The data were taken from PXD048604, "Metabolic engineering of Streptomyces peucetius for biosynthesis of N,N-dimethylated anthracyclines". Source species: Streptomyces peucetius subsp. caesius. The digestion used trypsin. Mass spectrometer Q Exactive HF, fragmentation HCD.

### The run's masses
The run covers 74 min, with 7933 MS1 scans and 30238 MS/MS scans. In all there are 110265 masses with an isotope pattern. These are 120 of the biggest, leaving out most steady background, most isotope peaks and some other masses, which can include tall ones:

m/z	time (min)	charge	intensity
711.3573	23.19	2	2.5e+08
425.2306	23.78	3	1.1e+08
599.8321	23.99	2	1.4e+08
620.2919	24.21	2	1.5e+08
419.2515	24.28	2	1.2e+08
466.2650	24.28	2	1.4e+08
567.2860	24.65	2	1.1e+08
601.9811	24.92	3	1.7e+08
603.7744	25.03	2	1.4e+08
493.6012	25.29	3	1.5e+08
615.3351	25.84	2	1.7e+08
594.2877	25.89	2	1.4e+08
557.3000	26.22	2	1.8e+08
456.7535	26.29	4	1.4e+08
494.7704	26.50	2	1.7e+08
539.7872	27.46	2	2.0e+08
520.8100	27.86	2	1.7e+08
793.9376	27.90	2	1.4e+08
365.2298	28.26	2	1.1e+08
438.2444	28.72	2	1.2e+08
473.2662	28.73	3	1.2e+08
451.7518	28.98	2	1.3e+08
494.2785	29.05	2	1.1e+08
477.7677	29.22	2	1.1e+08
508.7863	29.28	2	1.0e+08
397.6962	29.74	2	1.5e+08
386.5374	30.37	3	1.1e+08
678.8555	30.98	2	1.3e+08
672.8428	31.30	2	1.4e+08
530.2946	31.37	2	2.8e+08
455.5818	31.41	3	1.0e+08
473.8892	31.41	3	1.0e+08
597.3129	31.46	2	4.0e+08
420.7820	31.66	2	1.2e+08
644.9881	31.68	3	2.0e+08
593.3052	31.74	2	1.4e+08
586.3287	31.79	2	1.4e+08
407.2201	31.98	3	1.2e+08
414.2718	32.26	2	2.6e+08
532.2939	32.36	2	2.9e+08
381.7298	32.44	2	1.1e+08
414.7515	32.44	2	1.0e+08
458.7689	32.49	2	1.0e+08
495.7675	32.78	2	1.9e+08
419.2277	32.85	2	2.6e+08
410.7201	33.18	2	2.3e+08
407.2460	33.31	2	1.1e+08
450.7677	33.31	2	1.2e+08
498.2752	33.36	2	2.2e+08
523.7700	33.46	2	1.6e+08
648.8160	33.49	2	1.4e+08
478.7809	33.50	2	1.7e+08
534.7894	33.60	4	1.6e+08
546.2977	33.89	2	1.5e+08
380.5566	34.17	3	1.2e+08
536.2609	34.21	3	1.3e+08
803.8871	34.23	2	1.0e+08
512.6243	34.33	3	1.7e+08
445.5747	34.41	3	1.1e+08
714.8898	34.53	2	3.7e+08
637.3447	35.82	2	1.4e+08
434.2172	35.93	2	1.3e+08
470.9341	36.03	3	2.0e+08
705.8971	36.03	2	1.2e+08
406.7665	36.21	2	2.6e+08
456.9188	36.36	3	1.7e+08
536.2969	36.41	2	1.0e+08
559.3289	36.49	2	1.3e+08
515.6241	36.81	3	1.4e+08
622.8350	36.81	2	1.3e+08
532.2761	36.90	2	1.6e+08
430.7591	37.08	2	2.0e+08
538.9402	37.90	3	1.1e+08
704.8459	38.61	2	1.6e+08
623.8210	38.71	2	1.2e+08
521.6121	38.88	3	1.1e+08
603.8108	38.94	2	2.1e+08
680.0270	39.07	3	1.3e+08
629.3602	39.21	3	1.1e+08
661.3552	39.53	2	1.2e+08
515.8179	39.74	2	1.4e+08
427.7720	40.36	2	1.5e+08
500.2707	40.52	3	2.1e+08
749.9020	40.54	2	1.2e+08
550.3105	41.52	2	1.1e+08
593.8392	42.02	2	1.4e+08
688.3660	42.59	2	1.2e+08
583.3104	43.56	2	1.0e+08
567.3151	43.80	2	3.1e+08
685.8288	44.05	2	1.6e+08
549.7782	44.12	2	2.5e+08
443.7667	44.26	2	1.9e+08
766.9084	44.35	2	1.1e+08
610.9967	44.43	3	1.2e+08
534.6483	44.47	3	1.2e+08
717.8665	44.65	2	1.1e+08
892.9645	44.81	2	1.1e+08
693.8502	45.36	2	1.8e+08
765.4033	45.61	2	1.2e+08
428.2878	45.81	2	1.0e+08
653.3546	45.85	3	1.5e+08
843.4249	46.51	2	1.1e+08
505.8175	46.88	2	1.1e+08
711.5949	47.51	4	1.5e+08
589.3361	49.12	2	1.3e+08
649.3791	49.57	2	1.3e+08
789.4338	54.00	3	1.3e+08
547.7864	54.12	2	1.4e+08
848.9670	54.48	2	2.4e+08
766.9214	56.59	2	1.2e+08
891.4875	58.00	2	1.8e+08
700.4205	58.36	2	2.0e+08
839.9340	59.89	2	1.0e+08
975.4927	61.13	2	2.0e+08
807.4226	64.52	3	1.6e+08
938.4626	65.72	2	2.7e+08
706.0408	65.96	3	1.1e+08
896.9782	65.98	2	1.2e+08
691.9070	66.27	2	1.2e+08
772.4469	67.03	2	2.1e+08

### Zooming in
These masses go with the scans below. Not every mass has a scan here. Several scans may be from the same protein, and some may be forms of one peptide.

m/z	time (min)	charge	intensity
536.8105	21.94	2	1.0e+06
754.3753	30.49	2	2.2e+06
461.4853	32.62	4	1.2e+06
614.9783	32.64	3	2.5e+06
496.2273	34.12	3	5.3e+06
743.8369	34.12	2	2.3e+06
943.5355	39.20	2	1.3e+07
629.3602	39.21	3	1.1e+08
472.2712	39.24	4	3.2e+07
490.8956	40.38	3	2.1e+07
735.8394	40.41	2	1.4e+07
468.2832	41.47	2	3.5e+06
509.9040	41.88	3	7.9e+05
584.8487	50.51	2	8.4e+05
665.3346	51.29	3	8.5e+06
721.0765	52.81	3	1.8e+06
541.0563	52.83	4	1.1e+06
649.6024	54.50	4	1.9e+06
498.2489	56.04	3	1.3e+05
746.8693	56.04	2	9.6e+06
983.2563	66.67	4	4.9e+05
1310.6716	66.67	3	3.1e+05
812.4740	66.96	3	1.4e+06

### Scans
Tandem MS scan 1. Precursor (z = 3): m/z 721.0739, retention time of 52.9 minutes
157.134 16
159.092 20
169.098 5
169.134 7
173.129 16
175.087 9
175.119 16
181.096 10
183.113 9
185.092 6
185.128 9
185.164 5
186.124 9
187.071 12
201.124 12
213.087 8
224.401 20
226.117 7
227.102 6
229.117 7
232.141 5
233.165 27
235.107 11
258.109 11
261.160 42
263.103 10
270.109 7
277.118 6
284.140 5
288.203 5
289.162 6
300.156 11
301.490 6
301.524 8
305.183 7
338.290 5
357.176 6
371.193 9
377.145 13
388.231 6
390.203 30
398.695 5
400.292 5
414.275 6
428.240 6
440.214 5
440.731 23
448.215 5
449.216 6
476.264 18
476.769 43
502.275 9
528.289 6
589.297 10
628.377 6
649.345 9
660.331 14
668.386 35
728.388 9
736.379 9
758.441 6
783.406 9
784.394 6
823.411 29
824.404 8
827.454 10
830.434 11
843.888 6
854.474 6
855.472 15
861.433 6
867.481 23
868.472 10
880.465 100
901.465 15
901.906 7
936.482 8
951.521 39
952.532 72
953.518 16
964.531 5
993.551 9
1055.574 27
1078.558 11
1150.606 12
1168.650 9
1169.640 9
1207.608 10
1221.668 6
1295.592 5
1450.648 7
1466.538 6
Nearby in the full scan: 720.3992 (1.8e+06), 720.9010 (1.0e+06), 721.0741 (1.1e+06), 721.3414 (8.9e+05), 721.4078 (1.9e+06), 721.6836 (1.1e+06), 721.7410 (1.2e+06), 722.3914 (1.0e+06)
Proposed peptide: TKLAGEGAVLDLLPDTGHVVR [very high, 99%]
Fragment ions:
y1 175.119
internal AGE 258.109
internal EGAV 357.176
internal LAGE 371.193
b4 414.275
y8^2 440.731
b11^2 528.289
y6 668.386
b8 728.388
y7 783.406
b9 827.454
y8 880.465
y18-NH3^2 901.465
y9 993.551
b11 1055.574
b12 1168.650
y11 1221.668

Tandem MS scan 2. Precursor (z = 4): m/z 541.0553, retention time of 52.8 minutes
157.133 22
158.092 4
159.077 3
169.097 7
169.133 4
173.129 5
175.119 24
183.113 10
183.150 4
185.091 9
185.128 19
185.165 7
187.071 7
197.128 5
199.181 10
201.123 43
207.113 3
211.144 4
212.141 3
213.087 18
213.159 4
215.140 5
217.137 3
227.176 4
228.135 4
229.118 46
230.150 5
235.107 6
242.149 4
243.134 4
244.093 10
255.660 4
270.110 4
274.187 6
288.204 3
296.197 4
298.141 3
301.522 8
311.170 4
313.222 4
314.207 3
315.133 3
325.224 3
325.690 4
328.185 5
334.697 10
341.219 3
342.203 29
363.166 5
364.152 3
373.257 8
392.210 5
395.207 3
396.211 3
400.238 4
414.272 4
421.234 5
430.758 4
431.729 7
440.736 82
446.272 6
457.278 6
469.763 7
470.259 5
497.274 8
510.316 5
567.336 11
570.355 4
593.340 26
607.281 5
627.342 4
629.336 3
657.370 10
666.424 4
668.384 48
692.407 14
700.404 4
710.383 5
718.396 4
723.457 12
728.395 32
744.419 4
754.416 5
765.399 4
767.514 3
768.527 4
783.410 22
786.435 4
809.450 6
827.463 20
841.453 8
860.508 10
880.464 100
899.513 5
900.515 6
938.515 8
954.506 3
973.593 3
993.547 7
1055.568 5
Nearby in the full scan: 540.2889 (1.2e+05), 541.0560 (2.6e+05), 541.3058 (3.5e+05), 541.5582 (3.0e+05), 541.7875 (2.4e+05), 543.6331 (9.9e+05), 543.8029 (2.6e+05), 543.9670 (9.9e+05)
The same neutral mass as scan 1, in a different charge state and at about the same time. Shared peaks include scan 1's b9, b11, y1, y6, y7, y8, y8^2 and y9.
Proposed peptide: TKLAGEGAVLDLLPDTGHVVR [very high, 99%]
Fragment ions:
internal LA-CO 157.133
y1-NH3 158.092
internal TG 159.077
y1 175.119
internal LP-CO 183.150
internal PD-CO 185.091
internal LA 185.128
internal VL-CO 185.165
internal GE 187.071
internal LL-CO 199.181
internal LD-CO 201.123
internal LP 211.144
b2-H2O 212.141
internal PD 213.087
internal VL 213.159
internal LL 227.176
internal GAV 228.135
internal LD 229.118
b2 230.150
internal LAG 242.149
y4^2 255.660
y2 274.187
internal KLA 313.222
b3-H2O 325.224
y6-H2O^2 325.690
internal VLD 328.185
y6^2 334.697
internal GAVL 341.219
internal LDL 342.203
y3 373.257
y7^2 392.210
internal TGHV 395.207
b4 414.272
y8-H2O^2 431.729
y8^2 440.736
y9^2 497.274
y4 510.316
y5 567.336
internal PDTGHV 607.281
y6 668.384
a8 700.404
b8-H2O 710.383
b8 728.395
y14-NH3^2 744.419
y7-H2O 765.399
y7 783.410
b9-H2O 809.450
b9 827.463
y8 880.464
y9 993.547
b11 1055.568
Apparently also in the isolation window: GADFVFSAIR [z=2] - b3 244.093, y2 288.204, y4 446.272, y5 593.340, y6 692.407, y8 954.506

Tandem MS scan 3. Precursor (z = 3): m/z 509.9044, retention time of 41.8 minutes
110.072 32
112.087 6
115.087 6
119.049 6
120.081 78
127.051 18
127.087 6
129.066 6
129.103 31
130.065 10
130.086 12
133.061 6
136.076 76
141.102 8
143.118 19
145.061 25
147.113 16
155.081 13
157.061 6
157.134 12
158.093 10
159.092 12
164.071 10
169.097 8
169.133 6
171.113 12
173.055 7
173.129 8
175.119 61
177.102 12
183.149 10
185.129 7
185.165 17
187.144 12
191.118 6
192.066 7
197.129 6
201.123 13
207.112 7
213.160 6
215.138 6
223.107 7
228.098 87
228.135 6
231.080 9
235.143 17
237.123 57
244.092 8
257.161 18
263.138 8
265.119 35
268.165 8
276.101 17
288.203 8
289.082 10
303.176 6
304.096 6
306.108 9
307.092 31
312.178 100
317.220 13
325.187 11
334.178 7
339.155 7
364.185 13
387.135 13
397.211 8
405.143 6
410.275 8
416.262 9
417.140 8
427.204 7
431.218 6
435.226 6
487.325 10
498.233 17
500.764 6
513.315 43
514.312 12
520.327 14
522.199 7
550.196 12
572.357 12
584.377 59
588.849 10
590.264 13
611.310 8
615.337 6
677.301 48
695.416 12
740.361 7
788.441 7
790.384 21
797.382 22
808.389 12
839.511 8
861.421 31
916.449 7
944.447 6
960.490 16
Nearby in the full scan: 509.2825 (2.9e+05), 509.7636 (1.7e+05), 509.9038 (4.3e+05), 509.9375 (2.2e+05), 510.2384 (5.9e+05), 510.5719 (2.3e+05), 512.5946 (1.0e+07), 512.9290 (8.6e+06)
Proposed peptide: (+57.02)-DMTYVALSYDHR [moderate, 80%]; else D(+57.02)MTYVALSYDHR [very low, 5%]
The doubt is over which residue is modified.
Protein: Dihydrolipoamide acetyltransferase component of pyruvate dehydrogenase complex (sucB, A0ABY6I6W8)
Fragment ions (top candidate):
immonium H 110.072
immonium R-NH3 112.087
immonium Y 136.076
a1 145.061
y1-NH3 158.093
b1 173.055
y1 175.119
a2 276.101
b2 304.096
y2 312.178
internal YVA 334.178
y5^2 339.155
internal TYV 364.185
b3-H2O 387.135
b3 405.143
y3 427.204
y7^2 431.218
internal TYVA 435.226
b4-H2O 550.196
y4 590.264
y5 677.301
y6 790.384
y7 861.421
y8 960.490

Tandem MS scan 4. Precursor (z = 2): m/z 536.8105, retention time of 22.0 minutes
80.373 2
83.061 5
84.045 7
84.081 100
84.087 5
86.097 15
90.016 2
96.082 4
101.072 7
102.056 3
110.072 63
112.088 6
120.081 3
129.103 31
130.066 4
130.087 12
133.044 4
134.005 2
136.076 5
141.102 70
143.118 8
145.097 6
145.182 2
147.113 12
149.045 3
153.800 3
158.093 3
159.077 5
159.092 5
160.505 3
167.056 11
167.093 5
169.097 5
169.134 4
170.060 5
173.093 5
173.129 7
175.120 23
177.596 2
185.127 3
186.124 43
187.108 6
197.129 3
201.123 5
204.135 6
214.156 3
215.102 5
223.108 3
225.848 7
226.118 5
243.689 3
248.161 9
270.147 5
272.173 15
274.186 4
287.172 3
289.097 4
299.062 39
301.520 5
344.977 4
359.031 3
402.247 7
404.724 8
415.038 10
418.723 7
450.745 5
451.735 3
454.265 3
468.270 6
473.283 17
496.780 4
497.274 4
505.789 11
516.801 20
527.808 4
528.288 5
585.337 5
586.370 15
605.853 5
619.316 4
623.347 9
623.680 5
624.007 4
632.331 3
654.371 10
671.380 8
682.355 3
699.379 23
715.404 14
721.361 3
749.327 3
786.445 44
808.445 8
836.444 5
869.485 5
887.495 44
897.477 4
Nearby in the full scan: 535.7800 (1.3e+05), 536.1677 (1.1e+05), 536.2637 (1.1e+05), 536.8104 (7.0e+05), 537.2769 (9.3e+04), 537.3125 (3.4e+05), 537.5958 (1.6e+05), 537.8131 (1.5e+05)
Proposed peptide: K(+57.02)TAELAGAVR [moderate, 75%]; else (+57.02)-KTAELAGAVR [very low, 15%]
The doubt is over which residue is modified.
Protein: Dihydrolipoamide acetyltransferase component of pyruvate dehydrogenase complex (sucB, A0ABY6I6W8)
Fragment ions (top candidate):
immonium E-H2O 84.045
immonium L/I 86.097
immonium E 102.056
immonium R-NH3 112.088
y1-NH3 158.093
y1 175.120
b2-NH3 270.147
y2 274.186
b2 287.172
y4 402.247
y5 473.283
prec-H2O^2 527.808
prec-NH3^2 528.288
y6 586.370
b6 671.380
y7 715.404
y8 786.445
y9-H2O 869.485
y9 887.495

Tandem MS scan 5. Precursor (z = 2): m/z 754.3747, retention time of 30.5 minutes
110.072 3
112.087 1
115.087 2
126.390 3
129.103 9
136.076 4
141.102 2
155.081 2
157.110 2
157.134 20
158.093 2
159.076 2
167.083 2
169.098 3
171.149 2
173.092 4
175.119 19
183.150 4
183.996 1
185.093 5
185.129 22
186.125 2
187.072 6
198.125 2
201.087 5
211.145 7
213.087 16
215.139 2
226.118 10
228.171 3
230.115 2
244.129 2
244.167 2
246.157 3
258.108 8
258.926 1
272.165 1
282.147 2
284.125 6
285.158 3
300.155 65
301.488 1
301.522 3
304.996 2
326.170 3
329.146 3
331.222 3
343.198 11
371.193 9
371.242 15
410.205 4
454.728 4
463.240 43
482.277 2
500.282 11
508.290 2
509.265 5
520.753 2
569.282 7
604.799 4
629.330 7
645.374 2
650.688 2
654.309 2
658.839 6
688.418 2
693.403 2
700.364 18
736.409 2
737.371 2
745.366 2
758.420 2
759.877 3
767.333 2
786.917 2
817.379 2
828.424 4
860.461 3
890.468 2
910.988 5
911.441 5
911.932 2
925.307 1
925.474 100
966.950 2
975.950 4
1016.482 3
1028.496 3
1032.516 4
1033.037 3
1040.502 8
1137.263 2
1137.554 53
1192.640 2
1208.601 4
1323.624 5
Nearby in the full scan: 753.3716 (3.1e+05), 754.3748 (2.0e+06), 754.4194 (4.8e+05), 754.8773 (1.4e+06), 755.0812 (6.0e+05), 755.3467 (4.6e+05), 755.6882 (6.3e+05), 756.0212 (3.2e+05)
Proposed peptide: LADAPDPQAEEPVR [very high, 99%]
Fragment ions:
immonium R-NH3 112.087
internal AP-CO 141.102
y1-H2O 157.110
a2 157.134
y1-NH3 158.093
internal AD-CO 159.076
internal AP 169.098
internal AE-CO 173.092
y1 175.119
internal PD-CO 185.093
b2 185.129
internal AD 187.072
internal PQ-CO 198.125
internal AE 201.087
internal PD 213.087
internal PQ 226.118
internal ADA 258.108
a3 272.165
b3-H2O 282.147
internal DAP 284.125
b3 300.155
internal EPV 326.170
internal QAE 329.146
a4 343.198
b4 371.193
y3 371.242
y8-NH3^2 454.728
y8^2 463.240
y4-H2O 482.277
y4 500.282
y9^2 520.753
y10^2 569.282
y11^2 604.799
y5 629.330
y6 700.364
prec-H2O^2 745.366
y7 828.424
y8 925.474
y9 1040.502
y10 1137.554
y11 1208.601
y12 1323.624

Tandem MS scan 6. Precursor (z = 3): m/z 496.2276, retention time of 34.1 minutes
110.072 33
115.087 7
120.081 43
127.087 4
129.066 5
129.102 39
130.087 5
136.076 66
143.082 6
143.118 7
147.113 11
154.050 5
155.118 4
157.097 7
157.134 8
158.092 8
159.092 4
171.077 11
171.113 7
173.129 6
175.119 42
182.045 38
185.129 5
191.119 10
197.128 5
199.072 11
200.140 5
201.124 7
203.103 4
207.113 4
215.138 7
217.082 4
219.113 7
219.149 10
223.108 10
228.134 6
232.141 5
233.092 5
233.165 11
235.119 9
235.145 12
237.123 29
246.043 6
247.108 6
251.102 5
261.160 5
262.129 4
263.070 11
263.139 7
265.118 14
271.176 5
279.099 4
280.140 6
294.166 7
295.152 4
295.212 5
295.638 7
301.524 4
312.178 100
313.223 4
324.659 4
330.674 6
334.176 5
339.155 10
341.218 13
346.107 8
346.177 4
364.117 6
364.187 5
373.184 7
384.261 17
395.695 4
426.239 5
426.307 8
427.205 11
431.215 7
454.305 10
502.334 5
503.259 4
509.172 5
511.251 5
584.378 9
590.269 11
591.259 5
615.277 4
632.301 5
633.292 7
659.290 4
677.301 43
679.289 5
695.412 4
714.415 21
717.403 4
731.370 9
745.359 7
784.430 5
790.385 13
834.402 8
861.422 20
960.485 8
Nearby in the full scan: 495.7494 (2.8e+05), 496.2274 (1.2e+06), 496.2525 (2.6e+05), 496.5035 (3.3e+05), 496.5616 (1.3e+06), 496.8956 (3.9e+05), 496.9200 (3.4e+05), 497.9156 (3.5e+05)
Proposed peptide: DM(+15.99)TYVALSYDHR [very high, 99%]
Protein: Dihydrolipoamide acetyltransferase component of pyruvate dehydrogenase complex (sucB, A0ABY6I6W8)
Fragment ions:
immonium H 110.072
immonium Y 136.076
y1-NH3 158.092
y1 175.119
b2-CH4SO 199.072
b2 263.070
y2-H2O 294.166
y2-NH3 295.152
y4^2 295.638
y2 312.178
internal YVA 334.176
y5^2 339.155
b3-H2O 346.107
internal TYV-H2O 346.177
b3 364.117
internal TYV 364.187
y6^2 395.695
y3 427.205
y7^2 431.215
b4-H2O 509.172
y4 590.269
b6-CH4SO 633.292
y5-H2O 659.290
y5 677.301
y6 790.385
y7 861.422
y8 960.485

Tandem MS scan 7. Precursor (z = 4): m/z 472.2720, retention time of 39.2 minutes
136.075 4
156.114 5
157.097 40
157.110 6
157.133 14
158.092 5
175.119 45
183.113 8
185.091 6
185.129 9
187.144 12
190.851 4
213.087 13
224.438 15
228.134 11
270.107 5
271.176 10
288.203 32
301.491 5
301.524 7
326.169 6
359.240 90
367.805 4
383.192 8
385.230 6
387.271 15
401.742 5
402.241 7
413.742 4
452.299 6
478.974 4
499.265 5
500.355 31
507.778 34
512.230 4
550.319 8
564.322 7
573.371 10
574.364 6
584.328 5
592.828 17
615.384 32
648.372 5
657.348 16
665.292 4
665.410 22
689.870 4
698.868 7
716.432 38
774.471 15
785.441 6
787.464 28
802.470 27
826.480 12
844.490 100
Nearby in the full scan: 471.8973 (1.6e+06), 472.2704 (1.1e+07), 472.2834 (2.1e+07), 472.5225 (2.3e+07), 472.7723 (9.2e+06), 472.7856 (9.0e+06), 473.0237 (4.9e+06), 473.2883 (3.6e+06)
Proposed peptide: RPVVVNHPDLGETIAIR [very high, 99%]
Protein: Dihydrolipoamide acetyltransferase component of pyruvate dehydrogenase complex (sucB, A0ABY6I6W8)
Fragment ions:
y1-H2O 157.110
internal IA-CO 157.133
y1-NH3 158.092
y1 175.119
internal PD-CO 185.091
internal IA 185.129
internal PD 213.087
y2-NH3 271.176
y2 288.203
internal PDL 326.169
y3 359.240
internal PDLG 383.192
b7^2 401.742
b4 452.299
b9-NH3^2 499.265
b9^2 507.778
b10^2 564.322
y5 573.371
b11^2 592.828
b12^2 657.348
b6 665.410
b13-H2O^2 698.868
a7 774.471
b7-NH3 785.441
b7 802.470

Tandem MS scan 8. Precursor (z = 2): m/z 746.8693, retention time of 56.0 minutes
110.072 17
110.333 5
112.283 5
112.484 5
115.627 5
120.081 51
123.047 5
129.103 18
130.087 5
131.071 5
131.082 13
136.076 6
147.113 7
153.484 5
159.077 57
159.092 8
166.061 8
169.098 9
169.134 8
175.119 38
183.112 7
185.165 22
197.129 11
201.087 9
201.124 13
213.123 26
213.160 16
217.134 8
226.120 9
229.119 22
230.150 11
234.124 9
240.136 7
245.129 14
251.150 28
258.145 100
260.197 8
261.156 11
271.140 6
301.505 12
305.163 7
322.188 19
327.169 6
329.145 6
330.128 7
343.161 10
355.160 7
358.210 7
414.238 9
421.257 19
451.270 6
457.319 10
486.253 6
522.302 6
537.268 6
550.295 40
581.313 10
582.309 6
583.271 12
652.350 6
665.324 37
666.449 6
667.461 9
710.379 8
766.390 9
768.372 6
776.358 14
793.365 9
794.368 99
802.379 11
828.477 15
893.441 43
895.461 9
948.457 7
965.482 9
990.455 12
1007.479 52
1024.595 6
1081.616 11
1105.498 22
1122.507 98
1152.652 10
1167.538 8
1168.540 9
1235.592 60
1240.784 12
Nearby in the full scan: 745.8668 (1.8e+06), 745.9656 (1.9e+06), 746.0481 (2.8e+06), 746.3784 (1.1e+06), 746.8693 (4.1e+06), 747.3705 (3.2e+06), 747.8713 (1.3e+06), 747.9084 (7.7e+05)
Proposed peptide: TGVLDNVEDEVFR [very high, 99%]
Fragment ions:
immonium F 120.081
a2 131.082
b2 159.077
y1 175.119
internal VL-CO 185.165
internal LD-CO 201.124
internal VL 213.160
internal LD 229.119
a3 230.150
b3-H2O 240.136
b3 258.145
y2-NH3 305.163
y2 322.188
internal DNV 329.145
internal LDN 343.161
y3 421.257
b5 486.253
y4 550.295
b6-NH3 583.271
y5 665.324
y6-H2O 776.358
y6 794.368
y7 893.441
y8-NH3 990.455
y8 1007.479
y9 1122.507
y10 1235.592

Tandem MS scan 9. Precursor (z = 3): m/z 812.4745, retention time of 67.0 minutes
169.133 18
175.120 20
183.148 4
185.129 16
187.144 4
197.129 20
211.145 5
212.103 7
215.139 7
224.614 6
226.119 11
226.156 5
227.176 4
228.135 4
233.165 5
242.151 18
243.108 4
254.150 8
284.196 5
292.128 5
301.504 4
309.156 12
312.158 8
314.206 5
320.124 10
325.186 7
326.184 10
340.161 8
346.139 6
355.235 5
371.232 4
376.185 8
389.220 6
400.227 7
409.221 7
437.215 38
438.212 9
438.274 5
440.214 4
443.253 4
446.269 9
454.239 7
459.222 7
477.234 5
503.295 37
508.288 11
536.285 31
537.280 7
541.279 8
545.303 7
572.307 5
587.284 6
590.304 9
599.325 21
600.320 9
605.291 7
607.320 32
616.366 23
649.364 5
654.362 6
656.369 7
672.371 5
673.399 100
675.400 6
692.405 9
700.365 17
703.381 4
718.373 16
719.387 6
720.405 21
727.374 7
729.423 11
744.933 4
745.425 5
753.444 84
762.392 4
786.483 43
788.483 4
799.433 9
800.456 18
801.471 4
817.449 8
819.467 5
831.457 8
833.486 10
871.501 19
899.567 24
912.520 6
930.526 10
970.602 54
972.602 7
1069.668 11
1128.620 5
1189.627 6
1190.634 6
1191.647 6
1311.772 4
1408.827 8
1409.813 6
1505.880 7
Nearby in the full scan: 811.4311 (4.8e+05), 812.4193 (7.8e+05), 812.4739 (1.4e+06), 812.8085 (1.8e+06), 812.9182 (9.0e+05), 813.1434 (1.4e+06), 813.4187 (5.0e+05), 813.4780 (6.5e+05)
Proposed peptide: GALFDTIIVPPNQVAILGIGATVR [very high, 99%]
Protein: Dihydrolipoamide acetyltransferase component of pyruvate dehydrogenase complex (sucB, A0ABY6I6W8)
Fragment ions:
internal VP-CO 169.133
y1 175.120
internal AL 185.129
internal TI-CO 187.144
internal VP 197.129
internal PN 212.103
internal TI 215.139
internal II 227.176
internal QV 228.135
b3 242.151
internal NQ 243.108
internal VAI 284.196
internal PPN 309.156
internal PNQ 340.161
internal AILG 355.235
internal LFD 376.185
b4 389.220
internal PPNQ 437.215
internal DTII 443.253
y4 446.269
internal LFDT 477.234
y5 503.295
internal PPNQV 536.285
b6-H2O 587.284
b6 605.291
internal PPNQVA 607.320
y7-NH3 656.369
y7 673.399
b7-H2O 700.365
b7 718.373
y15-NH3^2 744.933
y15^2 753.444
y8 786.483
b8 831.457
y9 899.567
b9-H2O 912.520
b9 930.526
y10 970.602
y11 1069.668
y13 1311.772
y14 1408.827
y15 1505.880

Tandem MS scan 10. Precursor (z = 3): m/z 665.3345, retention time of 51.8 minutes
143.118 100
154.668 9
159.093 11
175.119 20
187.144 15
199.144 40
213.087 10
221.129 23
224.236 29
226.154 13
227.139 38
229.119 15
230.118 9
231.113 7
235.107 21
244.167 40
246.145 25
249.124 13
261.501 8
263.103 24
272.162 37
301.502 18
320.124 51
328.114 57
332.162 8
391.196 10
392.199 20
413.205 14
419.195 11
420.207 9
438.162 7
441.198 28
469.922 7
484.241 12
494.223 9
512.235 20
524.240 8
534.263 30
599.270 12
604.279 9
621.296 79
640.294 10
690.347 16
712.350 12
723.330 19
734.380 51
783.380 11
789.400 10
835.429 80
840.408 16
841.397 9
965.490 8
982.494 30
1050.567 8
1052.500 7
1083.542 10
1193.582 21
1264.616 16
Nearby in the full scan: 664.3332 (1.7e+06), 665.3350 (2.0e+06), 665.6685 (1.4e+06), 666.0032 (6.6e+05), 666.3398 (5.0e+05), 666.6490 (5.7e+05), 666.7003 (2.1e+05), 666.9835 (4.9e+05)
Proposed peptide: (+57.02)-ITPDDLAGATFTISNTGSR [moderate, 70%]
Protein: Dihydrolipoamide acetyltransferase component of pyruvate dehydrogenase complex (sucB, A0ABY6I6W8), if the peptide is right
Fragment ions:
a1 143.118
y1 175.119
internal PD 213.087
internal TF-CO 221.129
internal DL 229.119
internal TF-H2O 231.113
a2 244.167
internal TF 249.124
b2 272.162
internal PDD 328.114
internal PDDL 441.198
b4 484.241
internal PDDLA 512.235
y5 534.263
b5 599.270
y6 621.296
b6 712.350
y7 734.380
b7 783.380
y8 835.429
b8 840.408
y9 982.494
y10 1083.542
y12-H2O 1193.582
y13-H2O 1264.616

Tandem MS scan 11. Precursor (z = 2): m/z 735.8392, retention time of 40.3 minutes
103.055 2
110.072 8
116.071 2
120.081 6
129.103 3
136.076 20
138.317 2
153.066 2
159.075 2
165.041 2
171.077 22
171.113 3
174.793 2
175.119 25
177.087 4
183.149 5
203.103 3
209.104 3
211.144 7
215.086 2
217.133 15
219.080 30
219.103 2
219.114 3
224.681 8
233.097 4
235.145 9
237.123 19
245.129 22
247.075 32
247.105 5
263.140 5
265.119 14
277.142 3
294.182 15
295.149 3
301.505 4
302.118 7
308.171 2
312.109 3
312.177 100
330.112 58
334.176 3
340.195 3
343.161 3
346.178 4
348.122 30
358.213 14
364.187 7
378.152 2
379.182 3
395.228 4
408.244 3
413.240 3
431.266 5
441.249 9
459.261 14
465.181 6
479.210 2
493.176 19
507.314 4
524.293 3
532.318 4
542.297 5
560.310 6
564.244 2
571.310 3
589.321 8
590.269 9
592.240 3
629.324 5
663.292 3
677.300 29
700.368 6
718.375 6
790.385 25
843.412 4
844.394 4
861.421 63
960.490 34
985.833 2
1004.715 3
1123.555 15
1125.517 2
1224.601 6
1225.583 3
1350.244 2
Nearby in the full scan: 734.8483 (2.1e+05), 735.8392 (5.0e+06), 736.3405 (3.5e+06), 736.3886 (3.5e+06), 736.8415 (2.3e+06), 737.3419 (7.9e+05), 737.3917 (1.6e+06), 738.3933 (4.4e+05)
Against scan 6, this peptide measures about 16.00 Da lighter. Shared peaks include scan 6's y1, y2, y4, y5, y6, y7 and y8. Shifted by that mass: scan 6's b2 to 247.075, b3 to 348.122.
Proposed peptide: DMTYVALSYDHR [very high, 99%]
Protein: Dihydrolipoamide acetyltransferase component of pyruvate dehydrogenase complex (sucB, A0ABY6I6W8)
Fragment ions:
immonium H 110.072
immonium Y 136.076
internal VA 171.113
y1 175.119
internal MT-H2O 215.086
a2 219.080
internal MT 233.097
internal YV-CO 235.145
internal TY-CO 237.123
b2 247.075
internal YV 263.140
internal TY 265.119
y2-NH3 295.149
y2 312.177
b3-H2O 330.112
internal YVA 334.176
internal TYV-H2O 346.178
b3 348.122
internal TYV 364.187
b4-H2O 493.176
y4 590.269
b5-H2O 592.240
y5 677.300
y6 790.385
y7-H2O 843.412
y7-NH3 844.394
y7 861.421
y8 960.490
y9 1123.555
y10 1224.601

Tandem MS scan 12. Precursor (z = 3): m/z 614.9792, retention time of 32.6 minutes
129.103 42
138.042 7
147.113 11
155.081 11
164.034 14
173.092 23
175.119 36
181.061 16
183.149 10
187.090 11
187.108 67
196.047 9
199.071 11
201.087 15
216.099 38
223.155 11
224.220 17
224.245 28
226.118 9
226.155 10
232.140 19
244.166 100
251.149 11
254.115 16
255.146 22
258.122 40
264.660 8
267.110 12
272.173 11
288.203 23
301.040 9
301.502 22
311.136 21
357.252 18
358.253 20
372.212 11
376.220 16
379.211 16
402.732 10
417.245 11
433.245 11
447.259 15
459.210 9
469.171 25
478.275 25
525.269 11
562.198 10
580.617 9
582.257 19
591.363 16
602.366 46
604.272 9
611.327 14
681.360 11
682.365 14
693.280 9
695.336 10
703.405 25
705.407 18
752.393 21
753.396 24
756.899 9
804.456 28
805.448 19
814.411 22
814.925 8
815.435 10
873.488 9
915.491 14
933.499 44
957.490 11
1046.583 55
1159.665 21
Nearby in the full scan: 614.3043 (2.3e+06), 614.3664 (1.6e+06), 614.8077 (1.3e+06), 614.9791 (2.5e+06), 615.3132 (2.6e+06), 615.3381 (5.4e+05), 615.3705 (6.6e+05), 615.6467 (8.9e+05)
Proposed peptide: SQDSEHLLETTGKELR [very high, 99%]
Fragment ions:
y1 175.119
b2-NH3 199.071
b2 216.099
y4-NH3^2 264.660
y2 288.203
y7^2 402.732
y3 417.245
internal DSEH 469.171
y5 602.366
y6 703.405
y13^2 756.899
y7 804.456
y14^2 814.411
y8-H2O 915.491
y8 933.499
y9 1046.583
y10 1159.665

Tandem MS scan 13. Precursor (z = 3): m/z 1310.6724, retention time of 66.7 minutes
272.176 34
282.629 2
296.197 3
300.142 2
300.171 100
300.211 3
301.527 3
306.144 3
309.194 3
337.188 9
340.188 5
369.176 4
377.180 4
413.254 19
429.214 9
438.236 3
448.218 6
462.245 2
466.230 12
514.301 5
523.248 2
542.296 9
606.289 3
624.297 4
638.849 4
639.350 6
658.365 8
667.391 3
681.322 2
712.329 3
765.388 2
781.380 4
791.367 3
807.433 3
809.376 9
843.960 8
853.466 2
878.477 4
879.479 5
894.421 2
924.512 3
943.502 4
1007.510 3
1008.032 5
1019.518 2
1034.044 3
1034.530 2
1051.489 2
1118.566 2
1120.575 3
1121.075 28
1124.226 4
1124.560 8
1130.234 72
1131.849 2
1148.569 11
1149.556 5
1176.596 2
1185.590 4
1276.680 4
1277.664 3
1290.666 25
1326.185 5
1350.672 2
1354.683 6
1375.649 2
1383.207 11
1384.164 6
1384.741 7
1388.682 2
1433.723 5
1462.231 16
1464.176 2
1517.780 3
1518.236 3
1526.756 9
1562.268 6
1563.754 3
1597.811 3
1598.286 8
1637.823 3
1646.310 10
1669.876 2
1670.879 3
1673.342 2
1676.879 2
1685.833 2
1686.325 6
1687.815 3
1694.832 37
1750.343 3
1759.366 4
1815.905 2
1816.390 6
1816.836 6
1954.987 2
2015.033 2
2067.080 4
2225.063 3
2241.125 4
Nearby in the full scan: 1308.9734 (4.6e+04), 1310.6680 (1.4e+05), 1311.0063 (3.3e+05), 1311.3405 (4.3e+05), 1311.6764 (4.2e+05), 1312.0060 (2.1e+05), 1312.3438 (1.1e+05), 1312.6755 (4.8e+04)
Proposed peptide: LWIEPPAAEGTGGAPLEPEEQAPLAEWLYRPVWTR [very high, 99%]
Fragment ions:
a2 272.176
b2 300.171
internal PPAA 337.188
internal IEP 340.188
internal PAAE 369.176
b3 413.254
internal WIE 429.214
y3 462.245
internal PPAAE 466.230
a4 514.301
internal PPAAEG 523.248
b4 542.296
y9^2 638.849
b5 639.350
y5 658.365
b7 807.433
y13^2 843.960
b8 878.477
y14^2 879.479
y15^2 943.502
b9 1007.510
y16^2 1008.032
y18^2 1121.075
y19-H2O^2 1176.596
y19^2 1185.590
y9 1276.680
y21^2 1290.666
y22^2 1326.185
b14 1350.672
y23^2 1354.683
y24^2 1383.207
y25^2 1433.723
y26^2 1462.231
y27-H2O^2 1517.780
y27-NH3^2 1518.236
y27^2 1526.756
y28^2 1562.268
y29^2 1597.811
y30-NH3^2 1637.823
y30^2 1646.310
y13-NH3 1669.876
y13-NH3 isotope 1670.879
y31-H2O^2 1685.833
y31-NH3^2 1686.325
y31^2 1694.832
y32-H2O^2 1750.343
y32^2 1759.366
y33^2 1815.905
y16 2015.033
y18 2241.125

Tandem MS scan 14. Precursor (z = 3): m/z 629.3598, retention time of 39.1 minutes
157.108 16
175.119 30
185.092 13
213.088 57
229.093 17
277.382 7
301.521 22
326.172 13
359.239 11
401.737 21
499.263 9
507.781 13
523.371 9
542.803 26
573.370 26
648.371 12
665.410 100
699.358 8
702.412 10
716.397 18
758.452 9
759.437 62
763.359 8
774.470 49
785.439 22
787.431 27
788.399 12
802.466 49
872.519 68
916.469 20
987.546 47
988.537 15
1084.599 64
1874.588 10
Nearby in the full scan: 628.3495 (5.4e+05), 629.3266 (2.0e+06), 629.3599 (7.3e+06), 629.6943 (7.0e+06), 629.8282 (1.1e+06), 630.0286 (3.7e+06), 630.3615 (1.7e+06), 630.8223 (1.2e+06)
Same neutral mass as scan 7, in a different charge state and at about the same time. The peaks in common include scan 7's b6, b7, b7^2, b9^2, y1, y3 and y5.
Proposed peptide: RPVVVNHPDLGETIAIR [very high, 99%]
Protein: Dihydrolipoamide acetyltransferase component of pyruvate dehydrogenase complex (sucB, A0ABY6I6W8)
Fragment ions:
y1-H2O 157.108
y1 175.119
internal PD-CO 185.092
internal PD 213.088
internal PDL 326.172
y3 359.239
b7^2 401.737
b9-NH3^2 499.263
b9^2 507.781
y10^2 542.803
y5 573.370
b6 665.410
b13-NH3^2 699.358
y6 702.412
y7 759.437
a7 774.470
b7-NH3 785.439
b7 802.466
y8 872.519
y9 987.546
y10 1084.599

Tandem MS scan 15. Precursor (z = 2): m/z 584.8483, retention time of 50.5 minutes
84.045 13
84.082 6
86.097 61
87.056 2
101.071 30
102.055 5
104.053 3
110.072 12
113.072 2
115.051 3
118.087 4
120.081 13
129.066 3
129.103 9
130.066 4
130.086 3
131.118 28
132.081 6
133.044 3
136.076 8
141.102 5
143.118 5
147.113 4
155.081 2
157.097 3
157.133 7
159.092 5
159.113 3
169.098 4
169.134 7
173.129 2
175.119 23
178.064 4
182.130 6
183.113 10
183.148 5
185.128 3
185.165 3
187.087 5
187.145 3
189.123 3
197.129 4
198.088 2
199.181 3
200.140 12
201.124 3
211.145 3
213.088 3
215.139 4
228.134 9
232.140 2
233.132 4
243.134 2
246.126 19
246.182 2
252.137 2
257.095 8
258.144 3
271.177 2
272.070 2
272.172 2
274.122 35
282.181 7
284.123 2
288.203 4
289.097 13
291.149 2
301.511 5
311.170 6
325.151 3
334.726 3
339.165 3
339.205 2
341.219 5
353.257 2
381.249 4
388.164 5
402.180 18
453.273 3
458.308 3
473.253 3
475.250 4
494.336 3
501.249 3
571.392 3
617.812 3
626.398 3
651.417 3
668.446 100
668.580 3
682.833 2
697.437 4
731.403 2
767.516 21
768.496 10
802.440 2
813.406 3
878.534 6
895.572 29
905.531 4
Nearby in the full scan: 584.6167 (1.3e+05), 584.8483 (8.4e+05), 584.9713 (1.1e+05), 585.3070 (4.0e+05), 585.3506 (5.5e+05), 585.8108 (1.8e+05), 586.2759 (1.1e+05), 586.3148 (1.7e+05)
Proposed peptide: LC(+57.02)QVPLAVLR [very high, 99%]
Fragment ions:
immonium Q-NH3 84.045
immonium L/I 86.097
immonium Q 101.071
immonium C(cam) 133.044
internal LA-CO 157.133
internal VP-CO 169.134
y1 175.119
internal PL-CO 183.148
internal LA 185.128
internal VP 197.129
internal QV-CO 200.140
internal PL 211.145
internal QV 228.134
a2 246.126
y2-NH3 271.177
b2 274.122
internal PLA 282.181
y2 288.203
internal C(+57.02)Q 289.097
y6^2 334.726
internal VPLA 381.249
internal C(+57.02)QV 388.164
b3 402.180
y4 458.308
a4 473.253
internal PLAVL 494.336
b4 501.249
y5 571.392
y6-NH3 651.417
y6 668.446
y7 767.516
y8 895.572

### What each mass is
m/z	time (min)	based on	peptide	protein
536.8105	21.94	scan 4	K(+57.02)TAELAGAVR (site uncertain)	sucB
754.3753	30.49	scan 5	LADAPDPQAEEPVR	-
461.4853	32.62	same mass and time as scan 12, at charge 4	SQDSEHLLETTGKELR	-
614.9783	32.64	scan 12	SQDSEHLLETTGKELR	-
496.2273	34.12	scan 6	DM(+15.99)TYVALSYDHR	sucB
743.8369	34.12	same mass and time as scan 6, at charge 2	DM(+15.99)TYVALSYDHR	sucB
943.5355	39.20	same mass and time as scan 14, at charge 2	RPVVVNHPDLGETIAIR	sucB
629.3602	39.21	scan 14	RPVVVNHPDLGETIAIR	sucB
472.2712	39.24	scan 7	RPVVVNHPDLGETIAIR	sucB
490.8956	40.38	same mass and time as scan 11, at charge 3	DMTYVALSYDHR	sucB
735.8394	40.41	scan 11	DMTYVALSYDHR	sucB
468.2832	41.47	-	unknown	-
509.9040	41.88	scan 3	(+57.02)-DMTYVALSYDHR (site uncertain)	sucB
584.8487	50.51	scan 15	LC(+57.02)QVPLAVLR	-
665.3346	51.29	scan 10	(+57.02)-ITPDDLAGATFTISNTGSR (uncertain)	sucB, if the peptide is right
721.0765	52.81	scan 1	TKLAGEGAVLDLLPDTGHVVR	-
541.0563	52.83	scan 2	TKLAGEGAVLDLLPDTGHVVR	-
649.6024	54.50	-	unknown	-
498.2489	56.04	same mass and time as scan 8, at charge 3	TGVLDNVEDEVFR	-
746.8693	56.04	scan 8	TGVLDNVEDEVFR	-
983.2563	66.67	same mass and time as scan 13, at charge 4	LWIEPPAAEGTGGAPLEPEEQAPLAEWLYRPVWTR	-
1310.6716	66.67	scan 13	LWIEPPAAEGTGGAPLEPEEQAPLAEWLYRPVWTR	-
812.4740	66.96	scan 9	GALFDTIIVPPNQVAILGIGATVR	sucB

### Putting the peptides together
- Scans 3, 4, 6, 7, 9, 11 and 14: 4 peptides of Dihydrolipoamide acetyltransferase component of pyruvate dehydrogenase complex (sucB, A0ABY6I6W8). These scans cover residues 494-503 and 526-578 of its 607 residues. Scan 10 may belong here too.